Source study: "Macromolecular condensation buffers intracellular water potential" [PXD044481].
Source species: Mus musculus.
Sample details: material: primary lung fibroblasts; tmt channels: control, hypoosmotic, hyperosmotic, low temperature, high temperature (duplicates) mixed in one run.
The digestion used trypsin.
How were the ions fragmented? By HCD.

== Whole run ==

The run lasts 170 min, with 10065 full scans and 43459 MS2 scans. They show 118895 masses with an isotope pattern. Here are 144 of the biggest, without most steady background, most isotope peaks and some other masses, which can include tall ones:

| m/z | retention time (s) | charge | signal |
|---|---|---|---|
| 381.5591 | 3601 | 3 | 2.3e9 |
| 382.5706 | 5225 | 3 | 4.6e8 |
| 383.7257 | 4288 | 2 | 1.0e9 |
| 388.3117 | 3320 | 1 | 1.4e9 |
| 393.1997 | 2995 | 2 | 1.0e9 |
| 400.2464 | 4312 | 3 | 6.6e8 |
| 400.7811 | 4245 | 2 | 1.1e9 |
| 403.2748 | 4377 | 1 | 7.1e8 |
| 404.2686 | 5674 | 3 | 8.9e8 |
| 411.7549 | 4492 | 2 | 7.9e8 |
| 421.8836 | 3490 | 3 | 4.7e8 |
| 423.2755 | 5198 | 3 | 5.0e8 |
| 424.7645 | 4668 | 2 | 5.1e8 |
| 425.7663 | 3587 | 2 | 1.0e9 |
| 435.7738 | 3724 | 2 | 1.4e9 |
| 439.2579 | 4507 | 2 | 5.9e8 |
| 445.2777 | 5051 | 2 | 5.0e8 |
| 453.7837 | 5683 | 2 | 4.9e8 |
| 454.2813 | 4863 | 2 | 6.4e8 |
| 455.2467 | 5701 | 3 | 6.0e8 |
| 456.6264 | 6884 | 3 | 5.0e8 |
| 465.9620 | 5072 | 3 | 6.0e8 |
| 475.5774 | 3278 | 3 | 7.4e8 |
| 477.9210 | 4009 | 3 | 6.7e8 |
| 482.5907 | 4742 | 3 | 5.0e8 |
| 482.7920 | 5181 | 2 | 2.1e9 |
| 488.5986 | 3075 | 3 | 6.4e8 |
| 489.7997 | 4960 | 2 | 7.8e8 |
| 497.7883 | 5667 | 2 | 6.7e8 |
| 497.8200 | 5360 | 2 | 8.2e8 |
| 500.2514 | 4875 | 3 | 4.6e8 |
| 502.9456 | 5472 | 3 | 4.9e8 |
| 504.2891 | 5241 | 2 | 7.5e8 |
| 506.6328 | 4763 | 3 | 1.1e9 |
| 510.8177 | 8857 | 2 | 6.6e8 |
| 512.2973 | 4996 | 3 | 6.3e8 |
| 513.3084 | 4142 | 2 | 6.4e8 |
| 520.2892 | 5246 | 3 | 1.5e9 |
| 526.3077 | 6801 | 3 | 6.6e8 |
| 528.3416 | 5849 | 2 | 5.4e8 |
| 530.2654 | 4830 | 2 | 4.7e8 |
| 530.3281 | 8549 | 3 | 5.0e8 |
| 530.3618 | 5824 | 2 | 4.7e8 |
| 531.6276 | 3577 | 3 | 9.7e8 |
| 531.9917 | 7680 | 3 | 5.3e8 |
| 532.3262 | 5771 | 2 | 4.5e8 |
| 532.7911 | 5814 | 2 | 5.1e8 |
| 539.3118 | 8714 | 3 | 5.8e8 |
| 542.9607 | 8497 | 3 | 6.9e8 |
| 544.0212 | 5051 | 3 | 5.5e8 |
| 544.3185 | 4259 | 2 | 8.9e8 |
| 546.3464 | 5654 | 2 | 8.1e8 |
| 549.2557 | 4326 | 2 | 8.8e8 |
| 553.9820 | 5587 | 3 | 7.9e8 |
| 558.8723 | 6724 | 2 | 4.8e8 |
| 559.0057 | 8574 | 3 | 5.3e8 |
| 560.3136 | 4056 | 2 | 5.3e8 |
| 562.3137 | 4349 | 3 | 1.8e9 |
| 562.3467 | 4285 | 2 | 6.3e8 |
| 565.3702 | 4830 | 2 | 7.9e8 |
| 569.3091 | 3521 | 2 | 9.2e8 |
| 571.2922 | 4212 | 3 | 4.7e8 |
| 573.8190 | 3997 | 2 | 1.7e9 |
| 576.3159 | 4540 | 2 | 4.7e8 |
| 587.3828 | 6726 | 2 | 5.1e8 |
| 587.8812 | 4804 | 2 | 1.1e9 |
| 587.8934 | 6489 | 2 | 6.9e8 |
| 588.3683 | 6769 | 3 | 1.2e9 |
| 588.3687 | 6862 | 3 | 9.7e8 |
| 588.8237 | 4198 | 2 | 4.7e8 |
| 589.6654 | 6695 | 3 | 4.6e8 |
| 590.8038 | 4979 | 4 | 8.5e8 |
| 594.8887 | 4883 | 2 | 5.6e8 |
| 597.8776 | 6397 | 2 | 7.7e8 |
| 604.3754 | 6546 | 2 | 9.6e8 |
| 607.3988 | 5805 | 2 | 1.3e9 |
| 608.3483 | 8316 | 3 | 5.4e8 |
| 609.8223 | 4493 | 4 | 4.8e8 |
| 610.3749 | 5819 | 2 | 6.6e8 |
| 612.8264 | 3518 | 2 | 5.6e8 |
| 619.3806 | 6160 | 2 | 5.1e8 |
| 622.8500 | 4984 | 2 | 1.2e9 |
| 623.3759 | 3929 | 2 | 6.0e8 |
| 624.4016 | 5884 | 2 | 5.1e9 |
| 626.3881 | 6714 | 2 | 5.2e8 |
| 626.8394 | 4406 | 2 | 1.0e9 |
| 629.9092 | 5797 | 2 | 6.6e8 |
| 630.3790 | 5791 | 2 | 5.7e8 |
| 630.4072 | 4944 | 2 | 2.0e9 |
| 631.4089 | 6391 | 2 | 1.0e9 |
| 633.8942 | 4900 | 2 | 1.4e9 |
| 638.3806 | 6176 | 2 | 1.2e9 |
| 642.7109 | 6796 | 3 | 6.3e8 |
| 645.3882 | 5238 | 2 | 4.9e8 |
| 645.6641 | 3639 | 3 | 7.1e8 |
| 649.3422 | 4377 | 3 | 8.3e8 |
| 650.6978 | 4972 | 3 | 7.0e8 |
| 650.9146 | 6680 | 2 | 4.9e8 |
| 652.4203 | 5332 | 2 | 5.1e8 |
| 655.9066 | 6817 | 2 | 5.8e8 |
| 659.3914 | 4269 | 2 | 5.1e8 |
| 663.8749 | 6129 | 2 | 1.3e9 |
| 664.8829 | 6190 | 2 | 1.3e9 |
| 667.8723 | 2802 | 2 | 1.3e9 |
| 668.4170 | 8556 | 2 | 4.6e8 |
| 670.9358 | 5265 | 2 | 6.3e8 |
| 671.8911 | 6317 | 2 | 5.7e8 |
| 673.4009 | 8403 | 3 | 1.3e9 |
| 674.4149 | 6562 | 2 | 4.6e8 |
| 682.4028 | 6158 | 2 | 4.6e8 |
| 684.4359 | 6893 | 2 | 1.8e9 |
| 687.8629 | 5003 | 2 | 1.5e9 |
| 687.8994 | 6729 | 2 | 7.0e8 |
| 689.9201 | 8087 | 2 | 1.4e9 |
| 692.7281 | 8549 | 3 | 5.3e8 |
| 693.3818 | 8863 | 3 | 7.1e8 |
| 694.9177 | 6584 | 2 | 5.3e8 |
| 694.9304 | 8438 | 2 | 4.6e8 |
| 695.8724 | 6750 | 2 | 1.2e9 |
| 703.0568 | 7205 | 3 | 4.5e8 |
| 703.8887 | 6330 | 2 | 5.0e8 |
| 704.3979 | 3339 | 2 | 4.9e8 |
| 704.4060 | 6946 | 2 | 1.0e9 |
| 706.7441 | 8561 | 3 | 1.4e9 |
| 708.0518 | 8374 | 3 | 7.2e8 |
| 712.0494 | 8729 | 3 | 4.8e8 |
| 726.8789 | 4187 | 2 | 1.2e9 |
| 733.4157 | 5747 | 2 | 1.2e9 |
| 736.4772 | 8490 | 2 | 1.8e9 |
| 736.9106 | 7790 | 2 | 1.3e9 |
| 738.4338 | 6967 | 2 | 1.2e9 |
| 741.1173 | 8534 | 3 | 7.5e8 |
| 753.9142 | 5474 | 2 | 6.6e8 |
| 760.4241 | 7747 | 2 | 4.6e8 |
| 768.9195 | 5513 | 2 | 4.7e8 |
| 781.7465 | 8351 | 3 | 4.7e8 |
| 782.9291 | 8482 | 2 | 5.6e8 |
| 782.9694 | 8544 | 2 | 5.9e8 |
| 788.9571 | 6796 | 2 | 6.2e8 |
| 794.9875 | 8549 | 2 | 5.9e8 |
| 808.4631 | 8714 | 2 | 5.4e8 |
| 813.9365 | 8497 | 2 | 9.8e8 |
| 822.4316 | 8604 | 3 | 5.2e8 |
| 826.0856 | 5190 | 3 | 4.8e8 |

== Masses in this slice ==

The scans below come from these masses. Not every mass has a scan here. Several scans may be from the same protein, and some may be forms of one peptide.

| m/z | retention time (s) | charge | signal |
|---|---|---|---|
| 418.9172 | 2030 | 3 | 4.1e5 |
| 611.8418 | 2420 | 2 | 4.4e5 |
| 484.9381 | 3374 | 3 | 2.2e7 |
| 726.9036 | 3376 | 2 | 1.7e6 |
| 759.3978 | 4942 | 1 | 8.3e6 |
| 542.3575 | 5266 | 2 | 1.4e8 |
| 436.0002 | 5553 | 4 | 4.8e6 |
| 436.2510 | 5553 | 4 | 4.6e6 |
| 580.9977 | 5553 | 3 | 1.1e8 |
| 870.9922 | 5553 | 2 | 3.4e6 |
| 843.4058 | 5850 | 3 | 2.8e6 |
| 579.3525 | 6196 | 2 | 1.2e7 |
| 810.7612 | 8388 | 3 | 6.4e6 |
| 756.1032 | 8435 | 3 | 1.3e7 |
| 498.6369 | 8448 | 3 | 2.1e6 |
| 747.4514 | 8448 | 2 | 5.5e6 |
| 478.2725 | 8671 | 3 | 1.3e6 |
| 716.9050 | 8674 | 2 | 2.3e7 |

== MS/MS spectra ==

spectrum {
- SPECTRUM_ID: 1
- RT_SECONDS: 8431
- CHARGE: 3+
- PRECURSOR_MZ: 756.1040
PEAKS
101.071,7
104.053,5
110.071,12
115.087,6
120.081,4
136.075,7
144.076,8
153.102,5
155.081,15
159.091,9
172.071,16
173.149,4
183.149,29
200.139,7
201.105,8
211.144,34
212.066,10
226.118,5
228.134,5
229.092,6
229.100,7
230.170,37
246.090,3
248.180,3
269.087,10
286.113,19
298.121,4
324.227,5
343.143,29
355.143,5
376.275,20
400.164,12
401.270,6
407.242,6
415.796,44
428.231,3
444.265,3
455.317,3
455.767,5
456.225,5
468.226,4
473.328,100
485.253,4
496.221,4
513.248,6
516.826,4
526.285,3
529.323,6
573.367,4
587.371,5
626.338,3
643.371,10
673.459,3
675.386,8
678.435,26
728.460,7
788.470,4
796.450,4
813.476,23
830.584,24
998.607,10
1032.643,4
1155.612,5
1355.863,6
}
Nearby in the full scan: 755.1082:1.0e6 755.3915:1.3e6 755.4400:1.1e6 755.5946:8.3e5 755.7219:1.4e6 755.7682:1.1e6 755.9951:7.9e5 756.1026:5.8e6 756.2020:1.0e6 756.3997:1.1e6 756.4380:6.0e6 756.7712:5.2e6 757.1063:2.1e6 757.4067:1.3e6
Fragment matches:
y3²⁺	415.796
cleaved tag	230.170
y3	830.584
y1	376.275
imm Y	136.075
b3	529.323
y5²⁺	516.826
y6²⁺	573.367
y5	1032.643
Top hit: [TMT6plex]-EVAEAYEVLSDPK[TMT6plex]K[TMT6plex] with an M+1 precursor (prob. 50%)

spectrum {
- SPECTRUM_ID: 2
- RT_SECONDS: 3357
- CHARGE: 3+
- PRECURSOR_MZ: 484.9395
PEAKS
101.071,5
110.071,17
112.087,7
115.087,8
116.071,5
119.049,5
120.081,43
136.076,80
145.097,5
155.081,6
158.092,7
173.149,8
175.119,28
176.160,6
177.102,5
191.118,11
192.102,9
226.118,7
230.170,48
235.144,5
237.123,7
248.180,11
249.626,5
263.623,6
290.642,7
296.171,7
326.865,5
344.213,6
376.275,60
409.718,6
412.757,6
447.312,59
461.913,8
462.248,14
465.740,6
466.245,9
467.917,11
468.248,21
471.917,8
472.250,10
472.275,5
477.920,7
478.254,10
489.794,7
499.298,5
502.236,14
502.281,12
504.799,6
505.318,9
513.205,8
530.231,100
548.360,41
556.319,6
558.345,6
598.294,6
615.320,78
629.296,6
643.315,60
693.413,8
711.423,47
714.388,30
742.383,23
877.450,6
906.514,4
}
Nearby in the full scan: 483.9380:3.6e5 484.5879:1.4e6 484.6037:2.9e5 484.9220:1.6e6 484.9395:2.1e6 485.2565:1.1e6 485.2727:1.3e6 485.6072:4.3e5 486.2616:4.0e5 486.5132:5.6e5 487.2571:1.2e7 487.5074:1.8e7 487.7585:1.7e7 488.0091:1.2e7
Fragment matches:
b5	530.231
imm Y	136.076
a6	615.320
b6	643.315
y1	376.275
y2	447.312
cleaved tag	230.170
y4	711.423
y3	548.360
a7	714.388
b7	742.383
a5	502.236
y4-H2O	693.413
b5-NH3	513.205
imm R-NH3	112.087
Top hit: RDGSNIVYTAK[TMT6plex] (prob. 99%)

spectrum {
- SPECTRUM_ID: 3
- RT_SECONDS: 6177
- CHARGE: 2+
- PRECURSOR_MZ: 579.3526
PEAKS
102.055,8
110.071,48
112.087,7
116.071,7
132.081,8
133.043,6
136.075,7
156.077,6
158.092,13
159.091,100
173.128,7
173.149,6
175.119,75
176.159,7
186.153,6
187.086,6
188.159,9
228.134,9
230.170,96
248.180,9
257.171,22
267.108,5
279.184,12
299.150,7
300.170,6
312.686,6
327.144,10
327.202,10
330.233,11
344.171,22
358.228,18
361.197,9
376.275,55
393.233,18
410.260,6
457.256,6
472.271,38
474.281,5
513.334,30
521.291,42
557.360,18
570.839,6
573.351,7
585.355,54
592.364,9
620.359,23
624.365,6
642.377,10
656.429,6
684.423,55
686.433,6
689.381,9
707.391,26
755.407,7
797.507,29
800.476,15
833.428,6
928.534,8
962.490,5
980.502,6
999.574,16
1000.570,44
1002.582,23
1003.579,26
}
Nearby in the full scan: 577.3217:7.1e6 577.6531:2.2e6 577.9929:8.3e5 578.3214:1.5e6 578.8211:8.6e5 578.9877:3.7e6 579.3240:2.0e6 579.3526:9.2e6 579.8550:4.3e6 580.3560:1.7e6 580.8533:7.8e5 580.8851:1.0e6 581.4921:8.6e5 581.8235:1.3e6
Fragment matches:
imm W	159.091
cleaved tag	230.170
y1	175.119
b4	684.423
b3	585.355
b2	472.271
b5	797.507
y2-NH3	344.171
a3	557.360
b1	358.228
y6	800.476
y1-NH3	158.092
a1	330.233
NIV internal	327.202
y2	361.197
NI internal	228.134
imm R-NH3	112.087
y4	573.351
y5	686.433
prec-NH3²⁺	570.839
y3-NH3	457.256
LW internal	300.170
a4	656.429
y3	474.281
Top hit: [TMT6plex]-QNIVLWR (prob. 99%)
Another precursor seems to contribute: [TMT6plex]-YQVSWSLEHK[TMT6plex] (3+), giving y1 376.275, y2 513.334, b2 521.291, b3 620.359, y3 642.377, b4 707.391, b6 980.502

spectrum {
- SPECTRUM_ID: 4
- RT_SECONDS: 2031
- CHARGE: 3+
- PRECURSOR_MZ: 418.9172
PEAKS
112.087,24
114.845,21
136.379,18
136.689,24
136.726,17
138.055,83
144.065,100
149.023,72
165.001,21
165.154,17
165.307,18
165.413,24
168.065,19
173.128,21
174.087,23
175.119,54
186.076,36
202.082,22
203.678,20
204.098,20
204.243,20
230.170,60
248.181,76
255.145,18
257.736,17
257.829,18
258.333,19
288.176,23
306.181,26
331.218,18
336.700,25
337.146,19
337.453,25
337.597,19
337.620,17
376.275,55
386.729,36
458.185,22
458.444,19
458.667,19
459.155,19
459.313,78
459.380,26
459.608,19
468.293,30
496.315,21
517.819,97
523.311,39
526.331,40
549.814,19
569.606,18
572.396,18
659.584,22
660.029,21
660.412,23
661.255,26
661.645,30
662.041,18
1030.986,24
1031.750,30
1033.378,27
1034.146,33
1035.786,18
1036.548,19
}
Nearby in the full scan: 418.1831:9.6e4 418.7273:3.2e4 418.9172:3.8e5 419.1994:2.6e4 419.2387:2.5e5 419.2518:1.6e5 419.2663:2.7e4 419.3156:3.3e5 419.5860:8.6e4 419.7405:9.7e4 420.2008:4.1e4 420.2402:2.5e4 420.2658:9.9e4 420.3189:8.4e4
Fragment matches: nothing assigned
Top hit: unidentified

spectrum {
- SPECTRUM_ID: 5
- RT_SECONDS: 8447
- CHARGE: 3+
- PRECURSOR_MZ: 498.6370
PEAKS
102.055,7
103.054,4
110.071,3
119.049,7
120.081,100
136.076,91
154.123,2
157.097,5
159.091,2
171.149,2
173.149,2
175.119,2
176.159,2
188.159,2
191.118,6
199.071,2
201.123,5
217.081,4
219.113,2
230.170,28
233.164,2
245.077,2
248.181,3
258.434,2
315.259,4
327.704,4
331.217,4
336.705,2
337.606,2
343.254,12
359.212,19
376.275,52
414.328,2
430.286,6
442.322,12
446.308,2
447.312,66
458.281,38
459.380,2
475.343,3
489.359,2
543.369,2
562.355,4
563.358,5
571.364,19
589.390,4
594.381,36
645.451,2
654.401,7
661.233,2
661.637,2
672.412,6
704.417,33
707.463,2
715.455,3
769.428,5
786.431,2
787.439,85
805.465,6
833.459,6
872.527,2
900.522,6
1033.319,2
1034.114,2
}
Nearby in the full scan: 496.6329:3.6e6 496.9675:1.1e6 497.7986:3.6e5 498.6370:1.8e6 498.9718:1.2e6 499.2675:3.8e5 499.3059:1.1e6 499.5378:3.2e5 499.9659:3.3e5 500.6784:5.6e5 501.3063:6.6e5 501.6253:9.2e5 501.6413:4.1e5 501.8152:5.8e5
Fragment matches:
imm F	120.081
b5	787.439
y2	447.312
y1	376.275
b2	458.281
y3	594.381
cleaved tag	230.170
b3	571.364
b1	359.212
imm E	102.055
b4-H2O	654.401
b4	672.412
FA-CO internal	191.118
y5-NH3	805.465
b6	900.522
a2	430.286
b5-H2O	769.428
a1	331.217
TD internal	217.081
a3	543.369
FA internal	219.113
a6	872.527
TD-H2O internal	199.071
y4	707.463
Top hit: [TMT6plex]-EVLTDIFAK[TMT6plex] (prob. 99%)

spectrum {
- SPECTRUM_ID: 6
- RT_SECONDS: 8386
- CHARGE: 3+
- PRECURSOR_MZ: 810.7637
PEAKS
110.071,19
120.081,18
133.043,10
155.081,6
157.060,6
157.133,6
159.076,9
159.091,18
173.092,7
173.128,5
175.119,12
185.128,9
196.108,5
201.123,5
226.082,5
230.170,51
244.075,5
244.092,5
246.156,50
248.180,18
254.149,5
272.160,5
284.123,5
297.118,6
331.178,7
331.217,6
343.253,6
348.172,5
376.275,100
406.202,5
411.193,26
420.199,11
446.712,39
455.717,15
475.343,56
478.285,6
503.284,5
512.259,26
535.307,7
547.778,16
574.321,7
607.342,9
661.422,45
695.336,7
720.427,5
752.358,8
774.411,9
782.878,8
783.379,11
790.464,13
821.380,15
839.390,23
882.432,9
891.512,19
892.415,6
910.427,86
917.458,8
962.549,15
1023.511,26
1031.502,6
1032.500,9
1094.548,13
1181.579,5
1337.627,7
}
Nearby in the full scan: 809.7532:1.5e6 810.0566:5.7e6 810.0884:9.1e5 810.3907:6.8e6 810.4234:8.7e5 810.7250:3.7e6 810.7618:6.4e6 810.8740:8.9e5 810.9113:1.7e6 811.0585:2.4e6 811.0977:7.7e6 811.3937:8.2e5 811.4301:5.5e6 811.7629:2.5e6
Fragment matches:
y1	376.275
b7	910.427
y2	475.343
cleaved tag	230.170
y3	661.422
b8	1023.511
b6	839.390
y5	891.512
imm F	120.081
imm W	159.091
b6-H2O	821.380
y6	962.549
y4	790.464
b9	1094.548
imm C(cam)	133.043
SA internal	159.076
AI internal	185.128
a7	882.432
b5	752.358
b4	695.336
b12-H2O	1337.627
AT internal	173.092
b3	535.307
b7-H2O	892.415
b1	331.217
AI-CO internal	157.133
b2	478.285
AT-H2O internal	155.081
SAI-H2O internal	254.149
SAI internal	272.160
SL internal	201.123
b10	1181.579
SL-CO internal	173.128
Top hit: [TMT6plex]-TFGC[Carbamidomethyl]GSAIASSSLATEWVK[TMT6plex] (prob. 99%)
Another precursor seems to contribute: [TMT6plex]-IC[Carbamidomethyl]ALDDNVC[Carbamidomethyl]M[Oxidation]AFAGLTADAR (3+), giving y1 175.119, y2 246.156, b2 503.284, b3 574.321, y8 774.411, b6 917.458, b7 1031.502

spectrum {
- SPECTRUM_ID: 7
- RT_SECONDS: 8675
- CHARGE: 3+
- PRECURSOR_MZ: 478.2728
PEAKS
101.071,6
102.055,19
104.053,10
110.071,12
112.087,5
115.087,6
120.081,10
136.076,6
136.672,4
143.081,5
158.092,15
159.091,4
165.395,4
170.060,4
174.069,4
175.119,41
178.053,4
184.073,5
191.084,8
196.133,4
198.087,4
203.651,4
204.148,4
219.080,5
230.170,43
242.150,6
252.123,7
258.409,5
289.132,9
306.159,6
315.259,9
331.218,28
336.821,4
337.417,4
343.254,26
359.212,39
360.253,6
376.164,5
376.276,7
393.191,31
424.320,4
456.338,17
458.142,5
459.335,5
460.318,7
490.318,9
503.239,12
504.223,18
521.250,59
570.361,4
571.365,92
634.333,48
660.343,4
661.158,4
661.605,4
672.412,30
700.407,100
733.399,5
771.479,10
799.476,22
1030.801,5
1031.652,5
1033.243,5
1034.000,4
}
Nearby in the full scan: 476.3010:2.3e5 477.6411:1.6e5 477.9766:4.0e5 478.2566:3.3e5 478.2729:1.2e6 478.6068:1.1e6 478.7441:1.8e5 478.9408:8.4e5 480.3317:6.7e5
Fragment matches:
b4	700.407
b3	571.365
y4	521.250
y5	634.333
cleaved tag	230.170
y1	175.119
y3	393.191
a4	672.412
b1	343.254
b5	799.476
imm E	102.055
y4-NH3	504.223
b2	456.338
y1-NH3	158.092
y4-H2O	503.239
imm M	104.053
a5	771.479
a1	315.259
y2-NH3	289.132
SM-CO internal	191.084
y4-H2O²⁺	252.123
imm Q	101.071
IQ internal	242.150
y2	306.159
y3-NH3	376.164
SM internal	219.080
imm R-NH3	112.087
y6	733.399
Top hit: [TMT6plex]-LLDEVIQSMR (prob. 99%)

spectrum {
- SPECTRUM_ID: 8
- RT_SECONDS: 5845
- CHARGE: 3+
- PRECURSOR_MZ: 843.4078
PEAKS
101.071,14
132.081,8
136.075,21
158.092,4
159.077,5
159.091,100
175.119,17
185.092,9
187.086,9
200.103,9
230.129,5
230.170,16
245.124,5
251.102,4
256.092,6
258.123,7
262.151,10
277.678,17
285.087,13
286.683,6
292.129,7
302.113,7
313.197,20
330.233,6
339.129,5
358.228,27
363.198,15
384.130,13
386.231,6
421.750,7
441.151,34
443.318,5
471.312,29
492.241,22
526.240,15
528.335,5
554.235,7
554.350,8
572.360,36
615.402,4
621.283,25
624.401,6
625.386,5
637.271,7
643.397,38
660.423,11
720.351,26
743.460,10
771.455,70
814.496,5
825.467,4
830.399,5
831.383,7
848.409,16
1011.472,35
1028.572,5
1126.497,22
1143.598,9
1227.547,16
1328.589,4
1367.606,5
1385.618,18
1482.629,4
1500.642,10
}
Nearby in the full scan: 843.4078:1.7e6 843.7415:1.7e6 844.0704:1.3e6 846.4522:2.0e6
Fragment matches:
imm W	159.091
b5	771.455
b4	643.397
b3	572.360
y8	1011.472
b2	471.312
b1	358.228
y6	720.351
y5	621.283
y4	492.241
y9	1126.497
imm Y	136.075
y12	1385.618
y1	175.119
y10	1227.547
cleaved tag	230.170
y7	848.409
y3	363.198
imm Q	101.071
a5	743.460
y2	262.151
y13	1500.642
b8	1143.598
AQ internal	200.103
b3-H2O	554.350
WD internal	302.113
YQ internal	292.129
y7-NH3	831.383
AW internal	258.123
a1	330.233
a2	443.318
y12-H2O	1367.606
y2-NH3	245.124
b4-H2O	625.386
b7	1028.572
y7-H2O	830.399
GT internal	159.077
AW-CO internal	230.129
y1-NH3	158.092
y13-H2O	1482.629
b6-NH3	825.467
a4	615.402
y11	1328.589
Top hit: [TMT6plex]-QITAQAWDGTTDYQVEETSR (prob. 99%)

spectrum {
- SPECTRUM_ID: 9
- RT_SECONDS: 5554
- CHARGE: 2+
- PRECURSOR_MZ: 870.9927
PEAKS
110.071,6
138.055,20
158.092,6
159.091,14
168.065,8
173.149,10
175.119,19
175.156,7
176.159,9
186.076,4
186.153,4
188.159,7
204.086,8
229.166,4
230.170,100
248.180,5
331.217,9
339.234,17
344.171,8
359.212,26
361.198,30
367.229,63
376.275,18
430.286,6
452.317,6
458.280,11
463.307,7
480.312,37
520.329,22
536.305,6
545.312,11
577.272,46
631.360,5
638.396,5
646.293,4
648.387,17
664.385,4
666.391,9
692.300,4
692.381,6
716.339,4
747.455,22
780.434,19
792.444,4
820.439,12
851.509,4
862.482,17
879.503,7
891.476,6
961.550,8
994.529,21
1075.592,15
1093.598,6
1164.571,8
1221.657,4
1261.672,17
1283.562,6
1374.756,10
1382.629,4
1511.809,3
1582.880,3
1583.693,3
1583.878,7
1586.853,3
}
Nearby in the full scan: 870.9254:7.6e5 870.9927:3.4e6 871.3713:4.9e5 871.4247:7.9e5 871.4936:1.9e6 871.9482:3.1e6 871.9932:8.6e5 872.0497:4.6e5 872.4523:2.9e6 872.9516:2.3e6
Fragment matches:
cleaved tag	230.170
b1	367.229
b2	480.312
y5	747.455
y3	520.329
b6	994.529
b4	780.434
y1	376.275
a1	339.234
y6	862.482
y9	1261.672
y4	648.387
y8	1075.592
imm W	159.091
y10	1374.756
b3	666.391
y7	961.550
y2	463.307
b5	879.503
b7	1093.598
imm H	110.071
a2	452.317
a3	638.396
y4-NH3	631.360
b8	1221.657
a5	851.509
Top hit: [TMT6plex]-HLWNVDVQGSK[TMT6plex] (prob. 99%)

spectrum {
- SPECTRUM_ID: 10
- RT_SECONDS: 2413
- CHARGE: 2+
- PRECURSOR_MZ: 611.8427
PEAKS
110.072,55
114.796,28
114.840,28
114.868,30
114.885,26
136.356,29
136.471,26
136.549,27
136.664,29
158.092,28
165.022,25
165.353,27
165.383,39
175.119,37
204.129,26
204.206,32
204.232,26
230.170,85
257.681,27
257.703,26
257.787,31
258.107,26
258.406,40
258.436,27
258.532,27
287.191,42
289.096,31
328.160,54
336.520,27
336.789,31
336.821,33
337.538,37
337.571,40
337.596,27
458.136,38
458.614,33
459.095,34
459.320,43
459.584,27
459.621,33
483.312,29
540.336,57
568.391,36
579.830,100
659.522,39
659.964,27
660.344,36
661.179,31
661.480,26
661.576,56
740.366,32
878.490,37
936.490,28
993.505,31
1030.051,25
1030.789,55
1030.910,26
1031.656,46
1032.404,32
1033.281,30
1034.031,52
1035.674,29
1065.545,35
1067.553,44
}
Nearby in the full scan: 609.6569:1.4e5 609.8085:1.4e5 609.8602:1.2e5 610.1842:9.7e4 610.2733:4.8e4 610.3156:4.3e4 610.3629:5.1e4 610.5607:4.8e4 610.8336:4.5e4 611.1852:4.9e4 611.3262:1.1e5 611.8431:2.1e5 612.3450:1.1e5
Fragment matches: nothing assigned
Top hit: no reliable match

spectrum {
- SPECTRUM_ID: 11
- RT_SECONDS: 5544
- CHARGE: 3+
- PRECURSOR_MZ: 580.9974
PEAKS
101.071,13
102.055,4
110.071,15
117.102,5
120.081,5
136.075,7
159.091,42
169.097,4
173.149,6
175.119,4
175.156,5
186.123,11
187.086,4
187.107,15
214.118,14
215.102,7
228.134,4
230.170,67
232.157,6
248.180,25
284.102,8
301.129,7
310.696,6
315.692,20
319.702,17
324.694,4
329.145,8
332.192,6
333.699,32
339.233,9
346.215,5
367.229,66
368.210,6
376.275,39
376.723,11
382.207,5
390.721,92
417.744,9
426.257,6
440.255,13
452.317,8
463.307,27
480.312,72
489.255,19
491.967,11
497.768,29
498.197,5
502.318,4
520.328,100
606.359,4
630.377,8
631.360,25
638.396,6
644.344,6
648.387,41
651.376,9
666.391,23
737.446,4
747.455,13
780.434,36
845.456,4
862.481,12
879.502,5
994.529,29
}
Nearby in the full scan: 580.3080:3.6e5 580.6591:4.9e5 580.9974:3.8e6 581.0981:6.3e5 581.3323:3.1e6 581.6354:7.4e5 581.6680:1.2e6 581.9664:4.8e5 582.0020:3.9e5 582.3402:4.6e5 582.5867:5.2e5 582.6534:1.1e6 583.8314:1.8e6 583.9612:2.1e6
Same neutral mass as scan 9, at another charge and at about the same time. The peaks in common include that scan's b5, b6, y1, y2, y3, y4, y5 and y6.
Fragment matches:
y3	520.328
b4²⁺	390.721
b2	480.312
cleaved tag	230.170
b1	367.229
imm W	159.091
y4	648.387
y1	376.275
b4	780.434
b3²⁺	333.699
b6	994.529
b6²⁺	497.768
y2	463.307
y4-NH3	631.360
b3	666.391
y4-H2O²⁺	315.692
b6-NH3²⁺	489.255
VD-CO internal	187.107
imm H	110.071
NV internal	214.118
imm Q	101.071
b5²⁺	440.255
y5	747.455
y6	862.481
NV-CO internal	186.123
a1	339.233
y4-H2O	630.377
a2	452.317
NVD internal	329.145
WN internal	301.129
VD internal	215.102
a3	638.396
y2²⁺	232.157
b5	879.502
b4-NH3²⁺	382.207
y3-H2O	502.318
y6-NH3	845.456
VQ internal	228.134
y4²⁺	324.694
Top hit: [TMT6plex]-HLWNVDVQGSK[TMT6plex] (prob. 99%)

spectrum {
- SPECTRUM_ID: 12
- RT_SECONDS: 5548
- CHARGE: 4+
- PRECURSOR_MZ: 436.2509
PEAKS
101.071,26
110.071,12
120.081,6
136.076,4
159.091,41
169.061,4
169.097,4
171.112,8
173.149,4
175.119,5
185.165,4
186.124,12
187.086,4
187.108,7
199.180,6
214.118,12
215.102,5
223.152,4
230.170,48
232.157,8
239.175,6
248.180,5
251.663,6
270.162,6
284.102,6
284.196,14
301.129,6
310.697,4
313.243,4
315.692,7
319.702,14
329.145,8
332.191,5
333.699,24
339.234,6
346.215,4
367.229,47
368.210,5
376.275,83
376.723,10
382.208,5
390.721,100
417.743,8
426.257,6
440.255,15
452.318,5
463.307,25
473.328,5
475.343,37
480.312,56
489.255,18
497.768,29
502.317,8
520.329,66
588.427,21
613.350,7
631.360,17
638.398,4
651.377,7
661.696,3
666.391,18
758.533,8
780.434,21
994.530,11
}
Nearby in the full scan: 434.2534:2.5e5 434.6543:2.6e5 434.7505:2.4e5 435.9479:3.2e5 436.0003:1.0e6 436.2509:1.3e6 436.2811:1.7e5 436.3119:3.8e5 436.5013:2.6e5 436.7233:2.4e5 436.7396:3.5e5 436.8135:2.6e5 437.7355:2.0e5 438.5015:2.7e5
Fragment matches:
b4²⁺	390.721
y1	376.275
y3	520.329
b2	480.312
cleaved tag	230.170
b1	367.229
imm W	159.091
b6²⁺	497.768
imm Q	101.071
y2	463.307
b3²⁺	333.699
b4	780.434
b6-NH3²⁺	489.255
b3	666.391
y4-NH3	631.360
b5²⁺	440.255
NV internal	214.118
NV-CO internal	186.124
imm H	110.071
b6	994.530
y2²⁺	232.157
NVD internal	329.145
y3-H2O	502.317
VD-CO internal	187.108
y4-H2O²⁺	315.692
a1	339.234
WN internal	301.129
y3-H2O²⁺	251.663
a2	452.318
VD internal	215.102
b4-NH3²⁺	382.208
a3	638.398
y2-H2O²⁺	223.152
Top hit: [TMT6plex]-HLWNVDVQGSK[TMT6plex] with an M+1 precursor (prob. 99%)

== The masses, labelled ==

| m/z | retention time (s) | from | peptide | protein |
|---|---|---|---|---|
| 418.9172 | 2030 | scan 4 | unassigned | - |
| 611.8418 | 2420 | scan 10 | unassigned | - |
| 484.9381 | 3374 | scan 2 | RDGSNIVYTAK[TMT6plex] | Dnajb4 |
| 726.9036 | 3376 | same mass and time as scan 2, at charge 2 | RDGSNIVYTAK[TMT6plex] | Dnajb4 |
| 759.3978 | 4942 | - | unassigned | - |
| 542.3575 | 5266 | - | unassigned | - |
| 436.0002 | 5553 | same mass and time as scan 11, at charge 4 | [TMT6plex]-HLWNVDVQGSK[TMT6plex] | Asl |
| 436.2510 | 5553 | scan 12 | [TMT6plex]-HLWNVDVQGSK[TMT6plex] with an M+1 precursor | Asl |
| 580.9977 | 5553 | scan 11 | [TMT6plex]-HLWNVDVQGSK[TMT6plex] | Asl |
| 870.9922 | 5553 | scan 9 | [TMT6plex]-HLWNVDVQGSK[TMT6plex] | Asl |
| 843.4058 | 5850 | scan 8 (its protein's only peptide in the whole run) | [TMT6plex]-QITAQAWDGTTDYQVEETSR | Htatsf1 (rests on one peptide) |
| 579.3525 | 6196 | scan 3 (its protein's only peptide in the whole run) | [TMT6plex]-QNIVLWR | Vmp1 (rests on one peptide) |
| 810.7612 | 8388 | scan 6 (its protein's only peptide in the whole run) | [TMT6plex]-TFGC[Carbamidomethyl]GSAIASSSLATEWVK[TMT6plex] | Iscu (rests on one peptide) |
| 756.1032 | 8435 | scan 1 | [TMT6plex]-EVAEAYEVLSDPK[TMT6plex]K[TMT6plex] with an M+1 precursor (only a guess) | Dnajb4, if the peptide is right |
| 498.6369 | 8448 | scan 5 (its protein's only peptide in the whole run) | [TMT6plex]-EVLTDIFAK[TMT6plex] | Med24 (rests on one peptide) |
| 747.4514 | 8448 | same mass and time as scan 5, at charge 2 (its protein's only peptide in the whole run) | [TMT6plex]-EVLTDIFAK[TMT6plex] | Med24 (rests on one peptide) |
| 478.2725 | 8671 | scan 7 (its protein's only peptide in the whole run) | [TMT6plex]-LLDEVIQSMR | Exosc8 (rests on one peptide) |
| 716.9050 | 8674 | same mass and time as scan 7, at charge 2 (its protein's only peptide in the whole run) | [TMT6plex]-LLDEVIQSMR | Exosc8 (rests on one peptide) |